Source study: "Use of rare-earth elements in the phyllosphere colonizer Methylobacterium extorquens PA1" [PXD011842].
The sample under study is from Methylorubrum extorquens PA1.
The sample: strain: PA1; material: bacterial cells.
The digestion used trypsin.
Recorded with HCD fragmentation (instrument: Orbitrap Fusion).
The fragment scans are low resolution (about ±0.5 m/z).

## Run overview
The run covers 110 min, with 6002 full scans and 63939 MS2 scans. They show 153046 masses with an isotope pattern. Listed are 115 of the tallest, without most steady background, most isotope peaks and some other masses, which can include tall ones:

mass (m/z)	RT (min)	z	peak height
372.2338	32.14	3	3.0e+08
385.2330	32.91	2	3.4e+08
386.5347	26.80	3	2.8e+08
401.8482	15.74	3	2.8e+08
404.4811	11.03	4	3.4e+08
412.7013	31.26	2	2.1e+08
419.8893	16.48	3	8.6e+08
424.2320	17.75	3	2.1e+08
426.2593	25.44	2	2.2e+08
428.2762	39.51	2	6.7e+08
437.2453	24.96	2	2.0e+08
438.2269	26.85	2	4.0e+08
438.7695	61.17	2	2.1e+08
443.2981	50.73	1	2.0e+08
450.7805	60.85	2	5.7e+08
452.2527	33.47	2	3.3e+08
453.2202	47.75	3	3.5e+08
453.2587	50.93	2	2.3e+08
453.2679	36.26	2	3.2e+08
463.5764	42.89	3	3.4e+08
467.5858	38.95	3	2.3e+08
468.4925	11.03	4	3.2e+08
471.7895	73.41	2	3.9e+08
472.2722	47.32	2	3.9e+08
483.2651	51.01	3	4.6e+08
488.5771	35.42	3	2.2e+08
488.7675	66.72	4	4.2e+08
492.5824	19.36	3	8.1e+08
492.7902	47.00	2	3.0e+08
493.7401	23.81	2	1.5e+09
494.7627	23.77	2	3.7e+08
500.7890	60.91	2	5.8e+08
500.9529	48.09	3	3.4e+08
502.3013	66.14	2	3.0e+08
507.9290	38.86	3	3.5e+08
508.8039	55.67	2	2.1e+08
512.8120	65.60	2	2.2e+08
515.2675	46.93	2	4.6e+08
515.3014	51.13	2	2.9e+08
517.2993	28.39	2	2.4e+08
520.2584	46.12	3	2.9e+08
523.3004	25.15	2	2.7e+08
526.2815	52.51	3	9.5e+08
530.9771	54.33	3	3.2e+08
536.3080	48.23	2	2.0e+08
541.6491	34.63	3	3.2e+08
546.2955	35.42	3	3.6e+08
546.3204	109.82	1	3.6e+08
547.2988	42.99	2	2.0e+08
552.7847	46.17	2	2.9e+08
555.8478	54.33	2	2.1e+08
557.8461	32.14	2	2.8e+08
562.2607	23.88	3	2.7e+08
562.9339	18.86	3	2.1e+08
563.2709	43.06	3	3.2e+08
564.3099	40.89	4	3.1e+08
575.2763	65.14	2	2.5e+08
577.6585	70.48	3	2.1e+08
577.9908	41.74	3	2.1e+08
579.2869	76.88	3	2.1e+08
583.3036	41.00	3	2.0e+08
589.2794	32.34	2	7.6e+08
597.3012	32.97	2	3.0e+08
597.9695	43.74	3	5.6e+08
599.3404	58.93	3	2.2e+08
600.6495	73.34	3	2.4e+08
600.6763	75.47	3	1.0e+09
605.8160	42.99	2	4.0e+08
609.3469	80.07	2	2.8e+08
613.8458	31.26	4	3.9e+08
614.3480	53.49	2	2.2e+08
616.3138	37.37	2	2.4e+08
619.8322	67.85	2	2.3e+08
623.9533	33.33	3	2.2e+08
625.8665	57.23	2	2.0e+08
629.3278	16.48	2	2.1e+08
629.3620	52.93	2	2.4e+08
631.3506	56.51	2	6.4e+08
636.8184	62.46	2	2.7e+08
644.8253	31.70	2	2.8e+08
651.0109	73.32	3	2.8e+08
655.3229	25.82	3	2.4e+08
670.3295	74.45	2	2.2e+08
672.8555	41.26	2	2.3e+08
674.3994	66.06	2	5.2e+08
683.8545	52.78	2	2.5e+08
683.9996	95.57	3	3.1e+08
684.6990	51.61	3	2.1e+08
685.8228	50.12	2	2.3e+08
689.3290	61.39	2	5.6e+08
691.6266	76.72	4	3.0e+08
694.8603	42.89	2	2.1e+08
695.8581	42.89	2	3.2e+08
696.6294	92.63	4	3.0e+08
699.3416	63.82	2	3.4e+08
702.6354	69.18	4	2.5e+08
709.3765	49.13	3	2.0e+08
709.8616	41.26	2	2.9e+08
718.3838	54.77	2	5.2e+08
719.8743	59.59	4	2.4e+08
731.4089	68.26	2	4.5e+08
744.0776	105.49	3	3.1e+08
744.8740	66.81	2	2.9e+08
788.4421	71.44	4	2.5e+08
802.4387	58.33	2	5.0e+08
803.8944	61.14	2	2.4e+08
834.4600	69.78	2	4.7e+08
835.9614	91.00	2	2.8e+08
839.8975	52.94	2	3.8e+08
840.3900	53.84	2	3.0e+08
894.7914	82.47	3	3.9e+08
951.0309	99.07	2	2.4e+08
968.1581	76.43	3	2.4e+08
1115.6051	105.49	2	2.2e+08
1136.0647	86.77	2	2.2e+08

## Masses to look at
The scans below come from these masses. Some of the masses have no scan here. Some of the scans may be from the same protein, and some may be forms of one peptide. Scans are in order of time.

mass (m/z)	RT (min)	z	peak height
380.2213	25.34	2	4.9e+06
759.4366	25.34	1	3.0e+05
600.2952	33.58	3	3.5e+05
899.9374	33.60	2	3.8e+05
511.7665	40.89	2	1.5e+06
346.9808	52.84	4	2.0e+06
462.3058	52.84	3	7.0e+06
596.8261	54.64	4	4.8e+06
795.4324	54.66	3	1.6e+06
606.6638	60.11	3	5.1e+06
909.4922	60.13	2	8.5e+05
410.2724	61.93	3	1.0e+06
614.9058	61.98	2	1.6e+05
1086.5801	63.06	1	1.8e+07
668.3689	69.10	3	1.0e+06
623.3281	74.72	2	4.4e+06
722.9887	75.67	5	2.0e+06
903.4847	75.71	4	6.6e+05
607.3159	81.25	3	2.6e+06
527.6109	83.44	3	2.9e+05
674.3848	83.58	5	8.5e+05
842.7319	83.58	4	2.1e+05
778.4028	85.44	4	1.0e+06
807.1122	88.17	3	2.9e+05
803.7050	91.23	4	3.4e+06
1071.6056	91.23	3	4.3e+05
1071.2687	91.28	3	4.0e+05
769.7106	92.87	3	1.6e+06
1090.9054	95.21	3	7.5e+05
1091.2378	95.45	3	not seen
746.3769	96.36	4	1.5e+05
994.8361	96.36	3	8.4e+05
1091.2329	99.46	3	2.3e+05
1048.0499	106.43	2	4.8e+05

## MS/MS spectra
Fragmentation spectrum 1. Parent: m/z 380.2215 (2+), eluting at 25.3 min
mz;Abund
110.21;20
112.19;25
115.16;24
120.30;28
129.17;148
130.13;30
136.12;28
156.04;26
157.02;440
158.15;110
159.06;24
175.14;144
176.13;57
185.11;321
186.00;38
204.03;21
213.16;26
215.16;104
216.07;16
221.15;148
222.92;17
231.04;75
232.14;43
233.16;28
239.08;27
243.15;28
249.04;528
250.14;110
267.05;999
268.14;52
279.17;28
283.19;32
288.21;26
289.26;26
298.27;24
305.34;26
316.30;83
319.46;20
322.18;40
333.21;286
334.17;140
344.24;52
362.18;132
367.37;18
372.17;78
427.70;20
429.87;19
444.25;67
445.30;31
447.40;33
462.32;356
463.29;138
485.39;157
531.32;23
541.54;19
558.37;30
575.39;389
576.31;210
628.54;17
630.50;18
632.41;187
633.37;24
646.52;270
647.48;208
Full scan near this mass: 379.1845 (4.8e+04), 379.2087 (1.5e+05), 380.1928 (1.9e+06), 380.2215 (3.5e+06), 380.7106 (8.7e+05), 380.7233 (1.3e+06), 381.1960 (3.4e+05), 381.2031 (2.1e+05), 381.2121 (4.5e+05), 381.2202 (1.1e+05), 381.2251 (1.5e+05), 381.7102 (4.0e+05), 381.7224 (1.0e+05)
Candidates, best first:
  IAIETGR (99%)
Source protein: Phosphoribosylformylglycinamidine cyclo-ligase (purM, A0AAX3WL74, Methylorubrum extorquens)
Fragment annotation:
ion	m/z
y1 +R	175.14
y3 +TG	333.21
y4 +E	462.32
y5 +I	575.39
y5(2+)	288.21
y6 +A	646.52
b2 +IA	185.11
b3 +I	298.27
y2-17	215.16
y3-17	316.30
y4-18	444.25
y5-17	558.37
a2 or y1-18	157.02
y4 13C	463.29

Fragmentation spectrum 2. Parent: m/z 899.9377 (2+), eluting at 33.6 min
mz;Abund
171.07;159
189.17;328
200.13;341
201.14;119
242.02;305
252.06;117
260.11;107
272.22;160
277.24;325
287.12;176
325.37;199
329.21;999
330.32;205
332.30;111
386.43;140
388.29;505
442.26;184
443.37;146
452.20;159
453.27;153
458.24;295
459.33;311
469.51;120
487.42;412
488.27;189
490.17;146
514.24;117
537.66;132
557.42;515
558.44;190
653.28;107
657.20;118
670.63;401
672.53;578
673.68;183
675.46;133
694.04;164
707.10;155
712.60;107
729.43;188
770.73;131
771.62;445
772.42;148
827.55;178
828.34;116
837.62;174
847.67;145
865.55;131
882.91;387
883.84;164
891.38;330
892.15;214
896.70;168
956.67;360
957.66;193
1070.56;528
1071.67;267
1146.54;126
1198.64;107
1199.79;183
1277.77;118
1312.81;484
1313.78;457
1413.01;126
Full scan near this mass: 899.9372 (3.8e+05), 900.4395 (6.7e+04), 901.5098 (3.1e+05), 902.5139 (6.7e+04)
Candidates, best first:
  TSAQVNQNGQVDVEGPR (99%)
Source protein: DUF2155 domain-containing protein (BK022_17145, A0A1S1P394, Methylorubrum extorquens)
Fragment annotation:
ion	m/z
y2 +PR	272.22
y3 +G	329.21
y4 +E	458.24
y5 +V	557.42
y6 +D	672.53
y7 +V	771.62
y9 +GQ	956.67
y10 +N	1070.56
y11 +Q	1198.64
y12 +N	1312.81
y12(2+)	657.20
y14(2+) +QV	770.73
b2 +TS	189.17
b3 +A	260.11
b4 +Q	388.29
b5 +V	487.42
b7 +NQ	729.43
b2-18	171.07
b7-17	712.60
a5	459.33
parent-18(2+)	891.38
y5 13C	558.44
y6 13C	673.68
y7 13C	772.42
y9 13C	957.66
y10 13C	1071.67
y12 13C	1313.78

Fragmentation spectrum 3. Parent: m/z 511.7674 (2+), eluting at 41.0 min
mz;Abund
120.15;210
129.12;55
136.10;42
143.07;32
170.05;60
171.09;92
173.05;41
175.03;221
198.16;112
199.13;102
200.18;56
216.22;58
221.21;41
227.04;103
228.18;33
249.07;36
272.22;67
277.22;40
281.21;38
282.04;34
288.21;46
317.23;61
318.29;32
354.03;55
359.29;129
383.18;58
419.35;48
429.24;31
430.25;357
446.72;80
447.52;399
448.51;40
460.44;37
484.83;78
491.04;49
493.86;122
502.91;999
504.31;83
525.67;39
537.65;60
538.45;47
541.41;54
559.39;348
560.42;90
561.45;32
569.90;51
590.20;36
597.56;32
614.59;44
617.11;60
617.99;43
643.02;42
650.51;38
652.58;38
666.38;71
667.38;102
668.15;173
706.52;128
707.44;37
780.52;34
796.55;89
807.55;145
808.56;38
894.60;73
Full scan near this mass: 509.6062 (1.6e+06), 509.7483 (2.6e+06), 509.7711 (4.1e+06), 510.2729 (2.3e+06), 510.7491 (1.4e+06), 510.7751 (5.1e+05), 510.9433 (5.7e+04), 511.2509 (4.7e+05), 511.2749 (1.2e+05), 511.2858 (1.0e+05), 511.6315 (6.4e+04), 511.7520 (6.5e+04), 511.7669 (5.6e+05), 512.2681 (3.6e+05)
Candidates, best first:
  QSTFEAALR (99%)
Source protein: NAD(P)-dependent alcohol dehydrogenase (KEC54_19310, A0AAX3WB77, Methylorubrum extorquens)
Fragment annotation:
ion	m/z
y1 +R	175.03
y2 +L	288.21
y3 +A	359.29
y4 +A	430.25
y5 +E	559.39
y6 +F	706.52
y7 +T	807.55
y8 +S	894.60
y8(2+)	447.52
b2 +QS	216.22
b3 +T	317.23
y5-18	541.41
b2-18	198.16
parent-18(2+)	502.91
Imm-F	120.15
y5 13C	560.42
y7 13C	808.56

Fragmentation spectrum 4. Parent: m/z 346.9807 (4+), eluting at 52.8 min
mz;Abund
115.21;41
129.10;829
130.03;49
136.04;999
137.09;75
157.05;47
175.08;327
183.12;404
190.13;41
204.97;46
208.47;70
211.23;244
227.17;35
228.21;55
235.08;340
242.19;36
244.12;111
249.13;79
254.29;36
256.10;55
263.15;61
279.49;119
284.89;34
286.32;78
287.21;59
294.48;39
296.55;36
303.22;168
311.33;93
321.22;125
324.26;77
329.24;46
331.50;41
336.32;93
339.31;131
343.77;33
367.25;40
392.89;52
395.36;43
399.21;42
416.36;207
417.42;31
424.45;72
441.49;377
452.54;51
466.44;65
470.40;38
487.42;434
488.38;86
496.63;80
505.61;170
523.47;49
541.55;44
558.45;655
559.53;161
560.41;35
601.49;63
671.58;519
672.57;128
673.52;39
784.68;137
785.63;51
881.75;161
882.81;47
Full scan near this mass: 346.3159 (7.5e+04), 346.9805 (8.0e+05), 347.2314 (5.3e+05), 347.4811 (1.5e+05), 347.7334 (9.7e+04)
Candidates, best first:
  IYVKPLLAALKR (99%)
Source protein: Phosphoribosylformylglycinamidine cyclo-ligase (purM, A0AAX3WL74, Methylorubrum extorquens)
Fragment annotation:
ion	m/z
y1 +R	175.08
y2 +K	303.22
y3 +L	416.36
y4 +A	487.42
y5 +A	558.45
y6 +L	671.58
y6(2+)	336.32
y7 +L	784.68
y7(2+)	392.89
y8 +P	881.75
y8(2+)	441.49
y9(2+) +K	505.61
b5	601.49
y4-17	470.40
a2	249.13
Imm-Y	136.04
y3 13C	417.42
y4 13C	488.38
y5 13C	559.53
y6 13C	672.57
y7 13C	785.63
y8 13C	882.81

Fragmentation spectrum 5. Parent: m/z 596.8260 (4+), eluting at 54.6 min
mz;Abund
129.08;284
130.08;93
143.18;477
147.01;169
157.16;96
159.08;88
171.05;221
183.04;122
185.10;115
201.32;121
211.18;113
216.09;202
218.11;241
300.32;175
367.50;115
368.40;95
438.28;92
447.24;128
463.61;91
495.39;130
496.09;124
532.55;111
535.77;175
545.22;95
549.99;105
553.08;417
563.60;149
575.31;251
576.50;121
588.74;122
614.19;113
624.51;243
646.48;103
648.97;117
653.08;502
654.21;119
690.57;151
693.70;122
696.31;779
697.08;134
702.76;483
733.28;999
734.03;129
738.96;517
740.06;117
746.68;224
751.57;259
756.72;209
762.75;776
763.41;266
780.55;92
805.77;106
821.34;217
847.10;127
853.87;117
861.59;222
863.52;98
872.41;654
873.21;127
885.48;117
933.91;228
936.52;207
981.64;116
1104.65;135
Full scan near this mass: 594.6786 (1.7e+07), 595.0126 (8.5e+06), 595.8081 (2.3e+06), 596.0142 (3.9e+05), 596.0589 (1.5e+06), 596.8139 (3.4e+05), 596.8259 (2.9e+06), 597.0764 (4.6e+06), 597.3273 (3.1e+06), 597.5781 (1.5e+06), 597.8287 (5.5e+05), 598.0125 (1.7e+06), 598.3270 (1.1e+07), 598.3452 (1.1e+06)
Candidates, best first:
  VAQSQKPLEVSIDKDGNPFIAK (99%)
Source protein: Protein TolR (tolR, A0AAX3WMH1, Methylorubrum extorquens)
Fragment annotation:
ion	m/z
y1 +K	147.01
y2 +A	218.11
y5 +PFI	575.31
y8 +DGN	861.59
y9(2+) +K	495.39
y10 +D	1104.65
y10(2+)	553.08
y12(2+) +SI	653.08
y13(2+) +V	702.76
y16(2+) +PLE	872.41
y19(3+) +SQK	696.31
y20(3+) +Q	738.96
b2 +VA	171.05
b9	981.64
y1-18	129.08
a2	143.18
b14(2+) or y21(3+)	762.75
y5 13C	576.50

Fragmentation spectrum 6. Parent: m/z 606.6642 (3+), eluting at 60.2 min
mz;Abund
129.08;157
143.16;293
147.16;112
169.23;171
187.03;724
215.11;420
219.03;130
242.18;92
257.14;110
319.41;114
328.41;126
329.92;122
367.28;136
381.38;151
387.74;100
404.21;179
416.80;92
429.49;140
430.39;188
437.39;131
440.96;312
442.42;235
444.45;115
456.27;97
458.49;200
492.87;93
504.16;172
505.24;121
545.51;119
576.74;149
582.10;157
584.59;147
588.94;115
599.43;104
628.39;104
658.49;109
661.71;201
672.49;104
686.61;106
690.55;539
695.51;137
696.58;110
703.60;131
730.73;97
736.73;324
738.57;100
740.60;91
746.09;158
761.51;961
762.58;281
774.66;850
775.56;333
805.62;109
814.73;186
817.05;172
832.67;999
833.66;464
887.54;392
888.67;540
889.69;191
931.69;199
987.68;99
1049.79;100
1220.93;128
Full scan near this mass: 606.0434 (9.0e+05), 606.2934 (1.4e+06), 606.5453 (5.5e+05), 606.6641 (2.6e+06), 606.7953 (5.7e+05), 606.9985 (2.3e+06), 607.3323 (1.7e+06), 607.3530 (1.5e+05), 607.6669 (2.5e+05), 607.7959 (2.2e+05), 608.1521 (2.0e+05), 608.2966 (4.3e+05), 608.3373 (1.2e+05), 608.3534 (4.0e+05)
Candidates, best first:
  AAGFKDAILVAANDGVGTK (99%)
Source protein: Phosphoribosylformylglycinamidine cyclo-ligase (purM, A0AAX3WL74, Methylorubrum extorquens)
Fragment annotation:
ion	m/z
y1 +K	147.16
y7	690.55
y8 +A	761.51
y8(2+)	381.38
y9 +A	832.67
y9(2+)	416.80
y10 +V	931.69
y15(2+)	736.73
b2 +AA	143.16
b7	661.71
b8 +I	774.66
b9 +L	887.54
a4	319.41
b9(2+) or y5-17	444.45
y14(2+) or y7-18	672.49
y8 13C	762.58
b8 13C	775.56
y9 13C	833.66

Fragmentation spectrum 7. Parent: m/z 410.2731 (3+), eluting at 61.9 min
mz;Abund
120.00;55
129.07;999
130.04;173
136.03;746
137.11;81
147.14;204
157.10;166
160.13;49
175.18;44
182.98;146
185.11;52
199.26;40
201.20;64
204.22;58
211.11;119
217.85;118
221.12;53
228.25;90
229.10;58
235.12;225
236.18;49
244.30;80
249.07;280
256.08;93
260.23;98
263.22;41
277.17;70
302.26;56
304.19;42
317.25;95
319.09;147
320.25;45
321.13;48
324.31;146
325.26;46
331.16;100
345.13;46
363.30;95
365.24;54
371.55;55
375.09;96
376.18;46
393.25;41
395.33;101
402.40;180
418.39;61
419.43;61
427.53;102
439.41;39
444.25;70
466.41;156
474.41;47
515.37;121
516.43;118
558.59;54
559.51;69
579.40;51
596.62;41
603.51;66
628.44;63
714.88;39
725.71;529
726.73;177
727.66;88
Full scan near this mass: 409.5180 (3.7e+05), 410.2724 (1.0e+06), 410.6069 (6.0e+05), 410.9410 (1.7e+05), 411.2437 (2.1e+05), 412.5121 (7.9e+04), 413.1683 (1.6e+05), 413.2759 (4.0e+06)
Against scan 4, this peptide measures about 156.10 Da lighter. Shifted by that mass: scan 4's y2 to 147.14 (y1 here), y3 to 260.23 (y2 here), y4 to 331.16 (y3 here), y5 to 402.40 (y4 here), y6 to 515.37 (y5 here).
Candidates, best first:
  IYVKPLLAALK (99%)
Source protein: Phosphoribosylformylglycinamidine cyclo-ligase (purM, A0AAX3WL74, Methylorubrum extorquens)
Fragment annotation:
ion	m/z
y1 +K	147.14
y2 +L	260.23
y3 +A	331.16
y4 +A	402.40
y5 +L	515.37
y6 +L	628.44
y7 +P	725.71
y7(2+)	363.30
y8(2+) +K	427.53
y10(2+) +YV	558.59
b2 +IY	277.17
y1-18	129.07
Imm-Y	136.03
y7 13C	726.73

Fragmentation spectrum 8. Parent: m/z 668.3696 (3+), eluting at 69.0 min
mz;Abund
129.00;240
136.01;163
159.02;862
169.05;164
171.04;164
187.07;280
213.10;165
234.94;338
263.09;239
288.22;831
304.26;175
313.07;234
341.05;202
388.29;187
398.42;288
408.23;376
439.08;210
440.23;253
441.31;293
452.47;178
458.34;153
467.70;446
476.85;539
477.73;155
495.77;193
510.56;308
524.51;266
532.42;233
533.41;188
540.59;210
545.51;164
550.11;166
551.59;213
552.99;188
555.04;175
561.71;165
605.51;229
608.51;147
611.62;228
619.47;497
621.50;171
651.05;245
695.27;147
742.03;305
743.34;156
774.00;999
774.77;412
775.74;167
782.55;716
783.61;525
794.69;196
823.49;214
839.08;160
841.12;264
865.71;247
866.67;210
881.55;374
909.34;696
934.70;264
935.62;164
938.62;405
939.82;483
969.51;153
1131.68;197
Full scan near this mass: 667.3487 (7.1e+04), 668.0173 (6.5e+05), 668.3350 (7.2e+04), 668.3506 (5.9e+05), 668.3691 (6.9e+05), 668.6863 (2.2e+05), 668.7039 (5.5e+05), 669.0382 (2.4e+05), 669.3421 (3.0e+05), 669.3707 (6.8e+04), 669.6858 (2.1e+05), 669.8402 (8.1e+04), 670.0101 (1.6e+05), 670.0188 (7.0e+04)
Candidates, best first:
  VLRPGGTLASLGVYSEDLR (99%)
Source protein: NAD(P)-dependent alcohol dehydrogenase (KEC54_19310, A0AAX3WB77, Methylorubrum extorquens)
Fragment annotation:
ion	m/z
y2 +LR	288.22
y4 +ED	532.42
y5 +S	619.47
y6 +Y	782.55
y7 +V	881.55
y8 +G	938.62
y11(2+) +ASL	605.51
b8	794.69
b9 +A	865.71
b10(2+) +S	476.85
b13(2+) +LGV	611.62
b10-18	934.70
b11-18(2+)	524.51
b12-18(2+)	552.99
b10-18 13C	935.62

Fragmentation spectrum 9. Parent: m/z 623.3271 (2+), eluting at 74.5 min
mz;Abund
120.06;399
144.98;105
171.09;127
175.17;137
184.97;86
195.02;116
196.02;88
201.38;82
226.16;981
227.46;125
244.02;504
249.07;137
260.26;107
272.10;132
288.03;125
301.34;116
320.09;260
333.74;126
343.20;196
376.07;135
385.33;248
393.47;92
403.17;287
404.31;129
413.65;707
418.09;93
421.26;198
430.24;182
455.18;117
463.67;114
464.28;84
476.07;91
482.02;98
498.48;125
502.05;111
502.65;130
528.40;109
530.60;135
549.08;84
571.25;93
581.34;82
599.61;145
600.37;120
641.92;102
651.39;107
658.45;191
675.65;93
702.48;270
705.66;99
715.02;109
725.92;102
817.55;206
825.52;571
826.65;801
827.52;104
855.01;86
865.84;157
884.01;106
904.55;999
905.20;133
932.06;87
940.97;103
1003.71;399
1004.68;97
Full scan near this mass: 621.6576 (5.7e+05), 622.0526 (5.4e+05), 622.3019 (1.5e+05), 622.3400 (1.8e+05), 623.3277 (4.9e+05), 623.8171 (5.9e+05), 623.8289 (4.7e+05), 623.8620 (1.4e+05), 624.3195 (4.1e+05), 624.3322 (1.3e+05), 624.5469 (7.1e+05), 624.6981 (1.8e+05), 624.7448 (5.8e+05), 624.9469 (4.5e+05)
Candidates, best first:
  DGFTPETILPR (99%)
Source protein: Protein TolR (tolR, A0AAX3WMH1, Methylorubrum extorquens)
Fragment annotation:
ion	m/z
y1 +R	175.17
y2 +P	272.10
y3 +L	385.33
y4 +I	498.48
y7 +PET	825.52
y7(2+)	413.65
b3 +DGF	320.09
b4 +T	421.26
b4-18	403.17
Imm-F	120.06

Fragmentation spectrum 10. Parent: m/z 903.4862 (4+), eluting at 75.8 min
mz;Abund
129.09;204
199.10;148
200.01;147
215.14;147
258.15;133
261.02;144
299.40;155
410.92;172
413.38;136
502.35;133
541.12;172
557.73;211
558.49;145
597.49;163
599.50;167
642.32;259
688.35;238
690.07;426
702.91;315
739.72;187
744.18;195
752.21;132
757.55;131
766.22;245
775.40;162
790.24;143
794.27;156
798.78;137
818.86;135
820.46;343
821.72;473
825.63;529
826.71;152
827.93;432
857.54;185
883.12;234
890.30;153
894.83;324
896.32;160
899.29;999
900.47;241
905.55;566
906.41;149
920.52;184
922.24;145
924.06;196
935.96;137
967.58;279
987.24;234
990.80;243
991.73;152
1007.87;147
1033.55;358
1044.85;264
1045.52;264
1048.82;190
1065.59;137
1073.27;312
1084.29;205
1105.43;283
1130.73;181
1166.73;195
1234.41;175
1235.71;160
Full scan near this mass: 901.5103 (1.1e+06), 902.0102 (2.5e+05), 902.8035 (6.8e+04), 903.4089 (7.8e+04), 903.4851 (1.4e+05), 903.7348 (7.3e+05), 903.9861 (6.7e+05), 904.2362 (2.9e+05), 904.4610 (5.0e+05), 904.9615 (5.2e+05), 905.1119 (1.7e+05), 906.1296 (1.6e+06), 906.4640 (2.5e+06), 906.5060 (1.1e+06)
Candidates, best first:
  VAQSQKPLEVSIDKDGNPFIAKDGFTPETILPR (90%)
Source protein: Protein TolR (tolR, A0AAX3WMH1, Methylorubrum extorquens)
Fragment annotation:
ion	m/z
y5	599.50
y7 +PE	825.63
y7(2+)	413.38
y9 +FT	1073.27
y10 +G	1130.73
y18(2+)	987.24
y19(2+) +D	1044.85
y27(3+)	990.80
y28(3+) +K	1033.55
b6	642.32
b10(2+)	541.12
b17(2+)	905.55
b20(2+) +PFI	1084.29
b23(3+) +AKD	827.93
parent-18(4+)	899.29
y7 13C	826.71

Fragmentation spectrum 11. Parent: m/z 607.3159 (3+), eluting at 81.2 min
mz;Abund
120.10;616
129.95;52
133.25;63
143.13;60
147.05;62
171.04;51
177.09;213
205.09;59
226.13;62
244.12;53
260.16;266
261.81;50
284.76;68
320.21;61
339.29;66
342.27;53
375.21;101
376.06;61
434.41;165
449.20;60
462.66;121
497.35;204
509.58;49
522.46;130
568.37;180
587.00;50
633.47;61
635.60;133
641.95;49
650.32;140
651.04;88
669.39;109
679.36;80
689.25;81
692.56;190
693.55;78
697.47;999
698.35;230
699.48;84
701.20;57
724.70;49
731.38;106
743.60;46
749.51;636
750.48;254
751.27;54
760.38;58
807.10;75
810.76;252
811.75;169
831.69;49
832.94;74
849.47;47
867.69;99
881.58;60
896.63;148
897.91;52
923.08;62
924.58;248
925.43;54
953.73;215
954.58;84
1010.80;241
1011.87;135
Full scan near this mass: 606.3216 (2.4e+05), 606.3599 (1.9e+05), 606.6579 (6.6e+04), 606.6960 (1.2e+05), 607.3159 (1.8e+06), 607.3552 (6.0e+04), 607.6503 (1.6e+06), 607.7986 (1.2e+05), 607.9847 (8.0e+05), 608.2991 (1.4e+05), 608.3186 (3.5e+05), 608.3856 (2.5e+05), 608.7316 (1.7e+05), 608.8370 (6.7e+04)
Candidates, best first:
  RPGADAEIGGFGGLFDLK (99%)
Source protein: Phosphoribosylformylglycinamidine cyclo-ligase (purM, A0AAX3WL74, Methylorubrum extorquens)
Fragment annotation:
ion	m/z
y4	522.46
y4(2+)	261.81
y5 +L	635.60
y6 +G	692.56
y7 +G	749.51
y8 +F	896.63
y9 +G	953.73
y10 +G	1010.80
b5	497.35
b6 +A	568.37
b6(2+)	284.76
b7 +E	697.47
b9 +IG	867.69
b9(2+)	434.41
b10 +G	924.58
b14(2+)	650.32
b7-18	679.36
Imm-F	120.10
y6 13C	693.55
b7 13C	698.35
y7 13C	750.48
b10 13C	925.43
y9 13C	954.58
y10 13C	1011.87

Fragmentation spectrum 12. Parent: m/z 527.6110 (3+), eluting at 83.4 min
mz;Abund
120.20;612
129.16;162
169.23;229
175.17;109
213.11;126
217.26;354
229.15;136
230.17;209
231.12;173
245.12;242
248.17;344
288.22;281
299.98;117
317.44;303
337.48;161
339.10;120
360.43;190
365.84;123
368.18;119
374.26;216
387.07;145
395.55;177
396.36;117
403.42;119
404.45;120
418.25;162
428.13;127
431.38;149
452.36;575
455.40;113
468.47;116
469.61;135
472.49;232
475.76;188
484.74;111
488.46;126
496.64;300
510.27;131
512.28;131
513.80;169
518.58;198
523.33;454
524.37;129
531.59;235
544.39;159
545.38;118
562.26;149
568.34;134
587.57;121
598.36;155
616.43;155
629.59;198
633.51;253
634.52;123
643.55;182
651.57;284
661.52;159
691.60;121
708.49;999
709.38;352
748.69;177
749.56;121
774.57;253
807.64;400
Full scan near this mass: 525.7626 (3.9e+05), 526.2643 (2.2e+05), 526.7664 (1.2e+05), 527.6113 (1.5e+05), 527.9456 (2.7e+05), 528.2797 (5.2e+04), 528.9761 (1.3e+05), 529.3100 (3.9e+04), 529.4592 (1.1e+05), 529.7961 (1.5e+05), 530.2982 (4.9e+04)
Candidates, best first:
  IMEVMGLVGQAGFTK (99%)
Source protein: Protein TolR (tolR, A0AAX3WMH1, Methylorubrum extorquens)
Fragment annotation:
ion	m/z
y2 +TK	248.17
y4 +GF	452.36
y5 +A	523.33
y6 +Q	651.57
y7 +G	708.49
y8 +V	807.64
y8(2+)	404.45
b2 +IM	245.12
b3 +E	374.26
b6 +VMG	661.52
b7 +L	774.57
y1-18	129.16
a2	217.26
Imm-F	120.20
y5 13C	524.37
y7 13C	709.38

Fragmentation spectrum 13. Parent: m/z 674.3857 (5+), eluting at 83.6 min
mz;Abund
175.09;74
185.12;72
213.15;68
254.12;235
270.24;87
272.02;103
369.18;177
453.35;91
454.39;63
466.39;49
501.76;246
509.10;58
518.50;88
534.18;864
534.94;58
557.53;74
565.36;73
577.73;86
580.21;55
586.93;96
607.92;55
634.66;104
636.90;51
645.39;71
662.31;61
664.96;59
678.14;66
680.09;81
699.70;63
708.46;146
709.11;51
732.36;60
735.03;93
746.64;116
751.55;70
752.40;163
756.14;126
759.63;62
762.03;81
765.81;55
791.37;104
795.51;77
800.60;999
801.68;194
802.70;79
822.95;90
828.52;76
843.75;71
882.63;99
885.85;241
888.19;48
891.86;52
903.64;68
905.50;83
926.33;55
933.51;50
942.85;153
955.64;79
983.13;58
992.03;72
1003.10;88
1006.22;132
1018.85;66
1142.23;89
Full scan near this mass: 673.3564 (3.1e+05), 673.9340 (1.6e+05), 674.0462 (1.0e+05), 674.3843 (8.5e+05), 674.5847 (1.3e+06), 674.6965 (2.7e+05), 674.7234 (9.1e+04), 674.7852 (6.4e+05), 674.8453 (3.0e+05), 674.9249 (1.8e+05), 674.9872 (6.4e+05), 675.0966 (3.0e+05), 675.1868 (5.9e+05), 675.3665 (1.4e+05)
Candidates, best first:
  GTLLPRPGILPGDVVLGLPSSGVHSNGFSLVRR (90%)
Source protein: Phosphoribosylformylglycinamidine cyclo-ligase (purM, A0AAX3WL74, Methylorubrum extorquens)
Fragment annotation:
ion	m/z
y1 +R	175.09
y9(2+)	518.50
y12(2+) +GVH	664.96
y13(2+) +S	708.46
y17(2+)	885.85
b3 +GTL	272.02
b9	905.50
b9(2+)	453.35
b17(2+)	828.52
b29(3+)	942.85
b3-18	254.12
b12(2+) or y10(2+)	586.93

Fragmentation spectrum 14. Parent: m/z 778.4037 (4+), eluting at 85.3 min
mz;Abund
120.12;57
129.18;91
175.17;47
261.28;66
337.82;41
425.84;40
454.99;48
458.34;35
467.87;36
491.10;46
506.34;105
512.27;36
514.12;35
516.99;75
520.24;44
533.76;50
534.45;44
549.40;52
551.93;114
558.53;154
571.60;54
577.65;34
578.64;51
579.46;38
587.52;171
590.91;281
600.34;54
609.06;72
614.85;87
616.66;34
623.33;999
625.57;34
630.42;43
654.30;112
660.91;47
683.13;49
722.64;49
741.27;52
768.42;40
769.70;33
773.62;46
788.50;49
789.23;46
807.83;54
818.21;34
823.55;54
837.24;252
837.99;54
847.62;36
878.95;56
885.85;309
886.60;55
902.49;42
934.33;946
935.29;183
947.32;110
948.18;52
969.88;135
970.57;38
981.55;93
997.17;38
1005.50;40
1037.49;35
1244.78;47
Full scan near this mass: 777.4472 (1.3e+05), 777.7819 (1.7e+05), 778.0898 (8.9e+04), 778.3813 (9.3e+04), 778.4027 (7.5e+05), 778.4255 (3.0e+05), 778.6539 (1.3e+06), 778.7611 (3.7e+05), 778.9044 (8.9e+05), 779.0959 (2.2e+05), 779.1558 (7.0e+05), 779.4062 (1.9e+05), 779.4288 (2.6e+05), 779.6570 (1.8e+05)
Candidates, best first:
  KFFPNNEGPAAAPPPPREPQSIFDAIFR (90%)
Source protein: DUF2155 domain-containing protein (BK022_17145, A0A1S1P394, Methylorubrum extorquens)
Fragment annotation:
ion	m/z
y1 +R	175.17
y4 +AIF	506.34
y14(2+)	837.24
y14(3+)	558.53
y15(2+) +P	885.85
y15(3+)	590.91
y17(2+) +AP	969.88
b4	520.24
b8(2+)	467.87
b10(2+) +PA	551.93
b11(2+) +A	587.52
b12 +A	1244.78
y16(2+) or b8	934.33
Imm-F	120.12

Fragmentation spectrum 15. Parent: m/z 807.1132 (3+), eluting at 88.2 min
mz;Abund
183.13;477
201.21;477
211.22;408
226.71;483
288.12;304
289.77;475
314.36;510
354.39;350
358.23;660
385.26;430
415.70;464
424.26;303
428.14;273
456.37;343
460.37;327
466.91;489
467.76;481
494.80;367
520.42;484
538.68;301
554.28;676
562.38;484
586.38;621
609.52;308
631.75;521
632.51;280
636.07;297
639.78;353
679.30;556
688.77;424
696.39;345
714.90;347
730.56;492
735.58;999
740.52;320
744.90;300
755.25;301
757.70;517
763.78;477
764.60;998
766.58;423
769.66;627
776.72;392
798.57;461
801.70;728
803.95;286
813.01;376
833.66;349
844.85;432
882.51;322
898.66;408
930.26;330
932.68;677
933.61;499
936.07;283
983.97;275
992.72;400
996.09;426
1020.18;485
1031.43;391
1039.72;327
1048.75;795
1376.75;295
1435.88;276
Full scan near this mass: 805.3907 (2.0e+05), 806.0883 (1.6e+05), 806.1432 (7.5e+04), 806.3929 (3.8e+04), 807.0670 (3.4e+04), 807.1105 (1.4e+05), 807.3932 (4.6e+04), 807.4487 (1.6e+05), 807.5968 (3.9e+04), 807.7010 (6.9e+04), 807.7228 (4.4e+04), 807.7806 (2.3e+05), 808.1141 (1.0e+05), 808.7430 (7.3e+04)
Candidates, best first:
  IPLGPFVAGLGNHTIVTTLC(+57.02)PGGK (90%)
Source protein: NAD(P)-dependent alcohol dehydrogenase (KEC54_19310, A0AAX3WB77, Methylorubrum extorquens)
Fragment annotation:
ion	m/z
y4	358.23
y8	833.66
y9 +V	932.68
y16(2+)	813.01
y20(2+)	1020.18
y21(2+) +G	1048.75
b2 +IP	211.22
b15(2+)	744.90
b17(2+) +VT	844.85
y16-18(2+)	803.95
y13(3+) or y9(2+)	466.91
y9 13C	933.61

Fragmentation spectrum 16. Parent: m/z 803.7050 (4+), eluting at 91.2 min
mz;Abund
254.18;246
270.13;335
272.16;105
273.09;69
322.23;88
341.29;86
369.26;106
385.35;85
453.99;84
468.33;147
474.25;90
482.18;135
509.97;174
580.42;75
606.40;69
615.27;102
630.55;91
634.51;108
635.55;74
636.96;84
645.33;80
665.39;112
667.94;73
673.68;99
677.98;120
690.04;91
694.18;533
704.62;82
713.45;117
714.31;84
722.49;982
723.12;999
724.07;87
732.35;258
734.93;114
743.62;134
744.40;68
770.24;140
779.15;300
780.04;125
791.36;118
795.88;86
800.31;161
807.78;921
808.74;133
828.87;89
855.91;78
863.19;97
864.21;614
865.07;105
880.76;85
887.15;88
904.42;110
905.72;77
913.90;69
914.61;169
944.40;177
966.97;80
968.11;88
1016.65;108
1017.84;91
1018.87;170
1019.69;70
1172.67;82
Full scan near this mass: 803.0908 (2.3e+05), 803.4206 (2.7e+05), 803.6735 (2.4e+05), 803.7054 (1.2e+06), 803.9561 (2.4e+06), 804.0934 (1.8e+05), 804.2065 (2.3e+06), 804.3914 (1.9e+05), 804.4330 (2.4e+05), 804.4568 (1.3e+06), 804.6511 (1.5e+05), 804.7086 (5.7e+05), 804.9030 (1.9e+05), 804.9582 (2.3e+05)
Candidates, best first:
  GTLLPRPGILPGDVVLGLPSSGVHSNGFSLVR (99%)
Source protein: Phosphoribosylformylglycinamidine cyclo-ligase (purM, A0AAX3WL74, Methylorubrum extorquens)
Fragment annotation:
ion	m/z
y4	474.25
y14(2+)	722.49
y15(2+) +L	779.15
y17(2+) +LG	864.21
b3 +GTL	272.16
b4 +L	385.35
b5 +P	482.18
b10(2+)	509.97
b14(2+)	694.18
b15(2+) +V	743.62
b16(2+) +L	800.31
b17(2+) +G	828.87
y3-18	369.26
b20-18(2+)	968.11
b12 or y11	1172.67

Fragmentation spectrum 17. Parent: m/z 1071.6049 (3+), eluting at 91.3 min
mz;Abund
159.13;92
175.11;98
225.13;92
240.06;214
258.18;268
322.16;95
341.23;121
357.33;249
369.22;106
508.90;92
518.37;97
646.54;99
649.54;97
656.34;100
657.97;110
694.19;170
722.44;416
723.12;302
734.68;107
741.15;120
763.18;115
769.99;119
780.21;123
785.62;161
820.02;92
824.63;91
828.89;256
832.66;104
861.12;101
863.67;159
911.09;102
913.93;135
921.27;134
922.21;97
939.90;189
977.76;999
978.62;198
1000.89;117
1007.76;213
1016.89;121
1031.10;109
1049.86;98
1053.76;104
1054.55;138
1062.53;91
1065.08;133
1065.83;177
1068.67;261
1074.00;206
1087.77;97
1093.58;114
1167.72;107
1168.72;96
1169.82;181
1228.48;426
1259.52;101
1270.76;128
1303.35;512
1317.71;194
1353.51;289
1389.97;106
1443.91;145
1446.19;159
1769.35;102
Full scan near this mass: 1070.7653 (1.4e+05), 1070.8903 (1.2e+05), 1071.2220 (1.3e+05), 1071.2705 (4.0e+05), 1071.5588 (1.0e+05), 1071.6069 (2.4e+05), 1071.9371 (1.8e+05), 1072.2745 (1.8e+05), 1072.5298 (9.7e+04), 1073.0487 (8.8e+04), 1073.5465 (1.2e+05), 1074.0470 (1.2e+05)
Candidates, best first:
  GTLLPRPGILPGDVVLGLPSSGVHSNGFSLVR via the M+1 peak (25%)
  something else (75%)
Source protein: Phosphoribosylformylglycinamidine cyclo-ligase (purM, A0AAX3WL74, Methylorubrum extorquens), if the peptide is right
Fragment annotation:
ion	m/z
y1 +R	175.11
y9(2+)	508.90
y12 +SGV	1259.52
y14 +PS	1443.91
y14(2+)	722.44
y27(3+)	911.09
b2 +GT	159.13
b17(2+)	828.89
y3-18	369.22
b13-17	1270.76
a4	357.33
a11	1087.77
y18(2+) or b28(3+)	913.93

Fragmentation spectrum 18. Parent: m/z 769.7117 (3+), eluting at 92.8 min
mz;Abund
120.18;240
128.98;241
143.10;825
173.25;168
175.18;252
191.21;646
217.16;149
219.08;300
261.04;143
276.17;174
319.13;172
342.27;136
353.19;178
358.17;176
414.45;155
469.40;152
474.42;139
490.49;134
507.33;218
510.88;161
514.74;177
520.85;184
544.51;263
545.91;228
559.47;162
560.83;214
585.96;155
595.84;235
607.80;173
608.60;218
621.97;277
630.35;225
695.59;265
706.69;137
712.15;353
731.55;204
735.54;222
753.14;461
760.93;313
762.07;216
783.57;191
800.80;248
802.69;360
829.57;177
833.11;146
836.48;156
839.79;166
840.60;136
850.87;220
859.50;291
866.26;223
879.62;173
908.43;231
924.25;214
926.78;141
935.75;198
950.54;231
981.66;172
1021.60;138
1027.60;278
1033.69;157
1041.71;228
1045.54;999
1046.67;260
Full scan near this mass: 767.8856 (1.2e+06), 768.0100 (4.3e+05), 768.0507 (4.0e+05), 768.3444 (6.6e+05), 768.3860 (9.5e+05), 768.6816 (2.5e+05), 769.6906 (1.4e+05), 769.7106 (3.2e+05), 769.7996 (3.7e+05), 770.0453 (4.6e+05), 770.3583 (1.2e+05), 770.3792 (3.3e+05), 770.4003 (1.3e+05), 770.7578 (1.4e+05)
Candidates, best first:
  SMGADEIVDFSKEDPVDAILR (75%)
  something else (25%)
Source protein: NAD(P)-dependent alcohol dehydrogenase (KEC54_19310, A0AAX3WB77, Methylorubrum extorquens), if the peptide is right
Fragment annotation:
ion	m/z
y1 +R	175.18
y7	783.57
y9 +ED	1027.60
y11(2+) +SK	621.97
y12(2+) +F	695.59
y13(2+) +D	753.14
y14(2+) +V	802.69
b2 +SM	219.08
b3 +G	276.17
a2	191.21
Imm-F	120.18

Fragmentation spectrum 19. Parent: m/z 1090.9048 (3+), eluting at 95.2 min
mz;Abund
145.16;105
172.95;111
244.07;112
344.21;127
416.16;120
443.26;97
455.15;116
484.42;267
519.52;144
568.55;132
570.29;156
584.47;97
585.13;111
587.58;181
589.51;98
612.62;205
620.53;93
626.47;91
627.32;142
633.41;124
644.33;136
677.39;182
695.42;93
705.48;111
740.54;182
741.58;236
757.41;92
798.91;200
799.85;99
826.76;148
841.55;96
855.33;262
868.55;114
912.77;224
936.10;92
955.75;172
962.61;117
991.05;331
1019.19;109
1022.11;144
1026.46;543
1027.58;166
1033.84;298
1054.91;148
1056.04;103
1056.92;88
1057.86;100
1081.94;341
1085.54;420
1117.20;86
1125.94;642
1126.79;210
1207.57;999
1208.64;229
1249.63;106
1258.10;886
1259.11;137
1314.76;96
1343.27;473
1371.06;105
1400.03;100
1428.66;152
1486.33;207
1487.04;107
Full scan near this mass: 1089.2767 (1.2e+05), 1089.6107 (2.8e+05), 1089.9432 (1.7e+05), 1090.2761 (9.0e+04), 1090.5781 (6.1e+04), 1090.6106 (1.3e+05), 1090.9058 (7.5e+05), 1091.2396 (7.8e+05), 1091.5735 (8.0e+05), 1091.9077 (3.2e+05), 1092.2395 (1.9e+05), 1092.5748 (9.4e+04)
Candidates, best first:
  TAQDGNGLTYAQAGVDIDAGNALVETIKPLVR (99%)
Source protein: Phosphoribosylformylglycinamidine cyclo-ligase (purM, A0AAX3WL74, Methylorubrum extorquens)
Fragment annotation:
ion	m/z
y4	484.42
y5 +K	612.62
y7 +TI	826.76
y8 +E	955.75
y9 +V	1054.91
y10(2+) +L	584.47
y16(2+)	855.33
y17(2+) +D	912.77
y20(2+) +AGV	1026.46
y22(2+) +AQ	1125.94
y23(2+) +Y	1207.57
y24(2+) +T	1258.10
y27(2+) +NGL	1400.03
y28(2+) +G	1428.66
y30(3+) +QD	1033.84
b4	416.16
b6 +GN	587.58
b7 +G	644.33
b8 +L	757.41
b6-17	570.29
b7-18	626.47
b7-17	627.32
b8-17	740.54
b9-17	841.55
a2	145.16
y19(2+) or y29(3+)	991.05
y9 13C	1056.04

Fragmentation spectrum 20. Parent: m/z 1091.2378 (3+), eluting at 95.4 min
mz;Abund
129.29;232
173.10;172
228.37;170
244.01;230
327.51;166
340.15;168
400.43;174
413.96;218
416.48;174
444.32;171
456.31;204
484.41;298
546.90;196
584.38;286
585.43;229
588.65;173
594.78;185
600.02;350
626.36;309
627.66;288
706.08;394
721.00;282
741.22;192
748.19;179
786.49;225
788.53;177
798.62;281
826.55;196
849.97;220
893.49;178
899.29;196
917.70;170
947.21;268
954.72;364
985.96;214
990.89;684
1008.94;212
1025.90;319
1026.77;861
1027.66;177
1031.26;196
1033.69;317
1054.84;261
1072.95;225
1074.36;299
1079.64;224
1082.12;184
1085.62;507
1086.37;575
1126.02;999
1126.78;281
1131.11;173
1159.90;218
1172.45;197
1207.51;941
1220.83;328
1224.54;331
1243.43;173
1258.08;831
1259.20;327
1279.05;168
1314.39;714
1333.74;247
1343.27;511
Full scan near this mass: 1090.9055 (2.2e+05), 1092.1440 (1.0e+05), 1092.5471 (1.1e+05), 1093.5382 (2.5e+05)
Compared with scan 19, the neutral mass is about 1.00 Da heavier. The peaks in common include scan 19's y4, y7, y9, y10(2+), y20(2+), y22(2+), y23(2+) and y24(2+).
Candidates, best first:
  TAQDGNGLTYAQAGVDIDAGN(+0.98)ALVETIKPLVR (75%)
  TAQDGNGLTYAQAGVDIDAGNALVETIKPLVR via the M+1 peak (15%)
  something else (10%)
Source protein: Phosphoribosylformylglycinamidine cyclo-ligase (purM, A0AAX3WL74, Methylorubrum extorquens)
Fragment annotation for the leading candidate:
ion	m/z
y4	484.41
y7 +TIK	826.55
y7(2+)	413.96
y9 +VE	1054.84
y10(2+) +L	584.38
y13(2+) +GN(+0.98)A	706.08
y19(2+)	990.89
y20(2+) +A	1026.77
y22(2+) +AQ	1126.02
y23(2+) +Y	1207.51
y24(2+) +T	1258.08
y26(2+) +GL	1343.27
b2 +TA	173.10
parent-18(3+)	1085.62

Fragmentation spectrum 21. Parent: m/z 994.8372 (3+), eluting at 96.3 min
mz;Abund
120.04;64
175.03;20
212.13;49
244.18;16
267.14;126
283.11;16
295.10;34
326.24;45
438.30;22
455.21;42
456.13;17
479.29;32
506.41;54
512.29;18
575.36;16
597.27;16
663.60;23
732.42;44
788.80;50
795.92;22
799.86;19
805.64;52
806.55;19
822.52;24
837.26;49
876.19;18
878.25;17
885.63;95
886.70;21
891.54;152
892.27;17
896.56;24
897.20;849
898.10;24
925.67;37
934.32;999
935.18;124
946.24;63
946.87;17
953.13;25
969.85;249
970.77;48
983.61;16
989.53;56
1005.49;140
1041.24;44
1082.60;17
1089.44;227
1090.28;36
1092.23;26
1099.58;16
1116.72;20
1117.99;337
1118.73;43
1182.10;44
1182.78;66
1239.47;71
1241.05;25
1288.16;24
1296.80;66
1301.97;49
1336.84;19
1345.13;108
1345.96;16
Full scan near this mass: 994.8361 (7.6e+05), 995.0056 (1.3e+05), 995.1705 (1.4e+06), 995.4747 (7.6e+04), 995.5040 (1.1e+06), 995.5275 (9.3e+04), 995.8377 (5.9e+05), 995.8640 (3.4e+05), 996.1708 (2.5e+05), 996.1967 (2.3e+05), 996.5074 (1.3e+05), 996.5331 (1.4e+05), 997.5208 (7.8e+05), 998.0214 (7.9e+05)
Against scan 14, the neutral mass is about 128.10 Da lighter. Recurring here: that scan's y1, y14(2+), y15(2+) and y17(2+).
Candidates, best first:
  FFPNNEGPAAAPPPPREPQSIFDAIFR (99%)
Source protein: DUF2155 domain-containing protein (BK022_17145, A0A1S1P394, Methylorubrum extorquens)
Fragment annotation:
ion	m/z
y1 +R	175.03
y14(2+)	837.26
y15(2+) +P	885.63
y16(2+) +P	934.32
y17(2+) +A	969.85
y18(2+) +A	1005.49
y20(2+) +PA	1089.44
y21(2+) +G	1117.99
y25(2+)	1345.13
y25(3+)	897.20
b2 +FF	295.10
b6-17	732.42
a2	267.14

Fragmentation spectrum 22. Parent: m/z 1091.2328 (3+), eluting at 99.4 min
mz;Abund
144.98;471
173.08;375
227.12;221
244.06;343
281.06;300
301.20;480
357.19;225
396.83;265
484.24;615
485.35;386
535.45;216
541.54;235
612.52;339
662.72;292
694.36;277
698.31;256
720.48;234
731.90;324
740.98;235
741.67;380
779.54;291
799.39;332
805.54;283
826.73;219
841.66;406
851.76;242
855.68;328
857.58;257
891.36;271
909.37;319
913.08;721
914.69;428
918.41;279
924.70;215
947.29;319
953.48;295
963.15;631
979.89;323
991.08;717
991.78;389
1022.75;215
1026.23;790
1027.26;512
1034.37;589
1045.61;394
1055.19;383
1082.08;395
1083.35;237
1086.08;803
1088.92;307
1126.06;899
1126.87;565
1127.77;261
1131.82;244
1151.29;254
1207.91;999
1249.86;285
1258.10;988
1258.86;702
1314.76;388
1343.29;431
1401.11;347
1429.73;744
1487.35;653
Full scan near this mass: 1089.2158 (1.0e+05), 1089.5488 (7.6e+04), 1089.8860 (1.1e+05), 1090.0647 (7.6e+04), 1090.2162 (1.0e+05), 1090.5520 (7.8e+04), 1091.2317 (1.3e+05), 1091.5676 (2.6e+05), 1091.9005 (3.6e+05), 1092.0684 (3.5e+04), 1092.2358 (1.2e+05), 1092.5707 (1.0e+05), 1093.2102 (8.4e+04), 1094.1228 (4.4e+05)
Against scan 19, this peptide measures about 0.98 Da heavier. The peaks in common include scan 19's y4, y5, y7, y16(2+), y17(2+), y22(2+), y23(2+) and y24(2+).
Candidates, best first:
  TAQDGNGLTYAQAGVDIDAGN(+0.98)ALVETIKPLVR (70%)
  something else (30%)
Source protein: Phosphoribosylformylglycinamidine cyclo-ligase (purM, A0AAX3WL74, Methylorubrum extorquens), if the peptide is right
Fragment annotation:
ion	m/z
y4	484.24
y5 +K	612.52
y7 +TI	826.73
y14(2+)	741.67
y16(2+) +ID	855.68
y17(2+) +D	913.08
y19(2+) +GV	991.08
y22(2+) +AQA	1126.06
y23(2+) +Y	1207.91
y23(3+)	805.54
y24(2+) +T	1258.10
y25(2+) +L	1314.76
y26(2+) +G	1343.29
b2 +TA	173.08
b3 +Q	301.20
a2	144.98

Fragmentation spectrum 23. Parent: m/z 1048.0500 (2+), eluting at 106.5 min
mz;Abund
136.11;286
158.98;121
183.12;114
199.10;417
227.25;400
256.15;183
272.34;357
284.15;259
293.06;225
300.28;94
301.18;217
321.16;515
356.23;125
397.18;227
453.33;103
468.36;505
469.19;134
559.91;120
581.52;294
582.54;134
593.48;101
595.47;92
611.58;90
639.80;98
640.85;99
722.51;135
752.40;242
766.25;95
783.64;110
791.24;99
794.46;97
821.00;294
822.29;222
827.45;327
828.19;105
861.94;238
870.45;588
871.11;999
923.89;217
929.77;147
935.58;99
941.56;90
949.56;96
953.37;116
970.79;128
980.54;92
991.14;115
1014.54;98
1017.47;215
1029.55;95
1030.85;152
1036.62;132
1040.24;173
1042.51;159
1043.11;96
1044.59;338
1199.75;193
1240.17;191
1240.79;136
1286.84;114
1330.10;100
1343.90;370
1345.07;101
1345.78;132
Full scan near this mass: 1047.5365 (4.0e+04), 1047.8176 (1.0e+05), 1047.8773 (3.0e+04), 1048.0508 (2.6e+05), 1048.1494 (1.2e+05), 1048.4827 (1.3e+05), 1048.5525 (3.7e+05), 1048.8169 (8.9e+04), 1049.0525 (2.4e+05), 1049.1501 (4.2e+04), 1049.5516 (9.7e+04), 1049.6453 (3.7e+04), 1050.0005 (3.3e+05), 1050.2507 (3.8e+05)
Candidates, best first:
  LLEPWLGSGLDMSDLPVPR (99%)
Source protein: ABC transporter permease (KEC54_16015, A0A1P8QT76, Methylorubrum extorquens)
Fragment annotation:
ion	m/z
y2 +PR	272.34
y4 +PV	468.36
y5 +L	581.52
y7 +SD	783.64
y9 +DM	1029.55
y11 +GL	1199.75
y12 +S	1286.84
y13 +G	1343.90
y15(2+) +WL	822.29
y16(2+) +P	870.45
b2 +LL	227.25
b3 +E	356.23
b4 +P	453.33
b9-18	935.58
y4 13C	469.19
y5 13C	582.54
y13 13C	1345.07

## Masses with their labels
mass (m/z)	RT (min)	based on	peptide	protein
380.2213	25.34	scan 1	IAIETGR	purM
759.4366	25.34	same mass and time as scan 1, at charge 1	IAIETGR	purM
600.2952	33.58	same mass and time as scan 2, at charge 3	TSAQVNQNGQVDVEGPR	DUF2155 domain-containing protein (A0A1S1P394)
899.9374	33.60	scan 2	TSAQVNQNGQVDVEGPR	DUF2155 domain-containing protein (A0A1S1P394)
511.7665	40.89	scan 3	QSTFEAALR	NAD(P)-dependent alcohol dehydrogenase (A0AAX3WB77)
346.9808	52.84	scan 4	IYVKPLLAALKR	purM
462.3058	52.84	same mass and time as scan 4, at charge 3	IYVKPLLAALKR	purM
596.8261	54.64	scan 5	VAQSQKPLEVSIDKDGNPFIAK	tolR
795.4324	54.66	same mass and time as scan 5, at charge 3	VAQSQKPLEVSIDKDGNPFIAK	tolR
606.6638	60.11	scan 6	AAGFKDAILVAANDGVGTK	purM
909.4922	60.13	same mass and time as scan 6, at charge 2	AAGFKDAILVAANDGVGTK	purM
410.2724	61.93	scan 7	IYVKPLLAALK	purM
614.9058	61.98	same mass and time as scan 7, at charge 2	IYVKPLLAALK	purM
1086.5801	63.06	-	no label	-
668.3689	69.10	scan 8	VLRPGGTLASLGVYSEDLR	NAD(P)-dependent alcohol dehydrogenase (A0AAX3WB77)
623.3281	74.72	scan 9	DGFTPETILPR	tolR
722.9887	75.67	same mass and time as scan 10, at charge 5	VAQSQKPLEVSIDKDGNPFIAKDGFTPETILPR	tolR
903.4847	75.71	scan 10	VAQSQKPLEVSIDKDGNPFIAKDGFTPETILPR	tolR
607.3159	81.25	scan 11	RPGADAEIGGFGGLFDLK	purM
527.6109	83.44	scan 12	IMEVMGLVGQAGFTK	tolR
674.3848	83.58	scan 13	GTLLPRPGILPGDVVLGLPSSGVHSNGFSLVRR	purM
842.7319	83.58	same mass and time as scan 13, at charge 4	GTLLPRPGILPGDVVLGLPSSGVHSNGFSLVRR	purM
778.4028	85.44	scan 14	KFFPNNEGPAAAPPPPREPQSIFDAIFR	DUF2155 domain-containing protein (A0A1S1P394)
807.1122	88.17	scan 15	IPLGPFVAGLGNHTIVTTLC(+57.02)PGGK	NAD(P)-dependent alcohol dehydrogenase (A0AAX3WB77)
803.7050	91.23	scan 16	GTLLPRPGILPGDVVLGLPSSGVHSNGFSLVR	purM
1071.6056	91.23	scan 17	GTLLPRPGILPGDVVLGLPSSGVHSNGFSLVR via the M+1 peak (only a guess)	purM, if the peptide is right
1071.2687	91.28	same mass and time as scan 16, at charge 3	GTLLPRPGILPGDVVLGLPSSGVHSNGFSLVR	purM
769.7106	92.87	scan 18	SMGADEIVDFSKEDPVDAILR (uncertain)	NAD(P)-dependent alcohol dehydrogenase (A0AAX3WB77), if the peptide is right
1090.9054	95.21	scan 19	TAQDGNGLTYAQAGVDIDAGNALVETIKPLVR	purM
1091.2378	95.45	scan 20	TAQDGNGLTYAQAGVDIDAGN(+0.98)ALVETIKPLVR (uncertain)	purM
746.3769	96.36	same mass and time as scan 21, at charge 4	FFPNNEGPAAAPPPPREPQSIFDAIFR	DUF2155 domain-containing protein (A0A1S1P394)
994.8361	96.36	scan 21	FFPNNEGPAAAPPPPREPQSIFDAIFR	DUF2155 domain-containing protein (A0A1S1P394)
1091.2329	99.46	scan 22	TAQDGNGLTYAQAGVDIDAGN(+0.98)ALVETIKPLVR (uncertain)	purM, if the peptide is right
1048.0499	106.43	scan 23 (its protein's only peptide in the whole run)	LLEPWLGSGLDMSDLPVPR	ABC transporter permease (A0A1P8QT76) (rests on one peptide)

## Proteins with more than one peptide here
- Scans 1, 4, 6, 7, 11, 13, 16, 19 and 20: 8 peptides of Phosphoribosylformylglycinamidine cyclo-ligase (purM, A0AAX3WL74, Methylorubrum extorquens). These scans cover residues 2-33, 37-73, 76-82, 170-202 and 233-244 of its 355 residues. Scans 17 and 22 may belong here too.
- Scans 2, 14 and 21: 3 peptides of DUF2155 domain-containing protein (BK022_17145, A0A1S1P394, Methylorubrum extorquens). These scans cover residues 163-179 and 192-219 of its 219 residues.
- Scans 3, 8 and 15: 3 peptides of NAD(P)-dependent alcohol dehydrogenase (KEC54_19310, A0AAX3WB77, Methylorubrum extorquens). These scans cover residues 271-322 of its 373 residues. Scan 18 may belong here too.
- Scans 5, 9, 10 and 12: 4 peptides of Protein TolR (tolR, A0AAX3WMH1, Methylorubrum extorquens). These scans cover residues 63-95 and 121-135 of its 153 residues.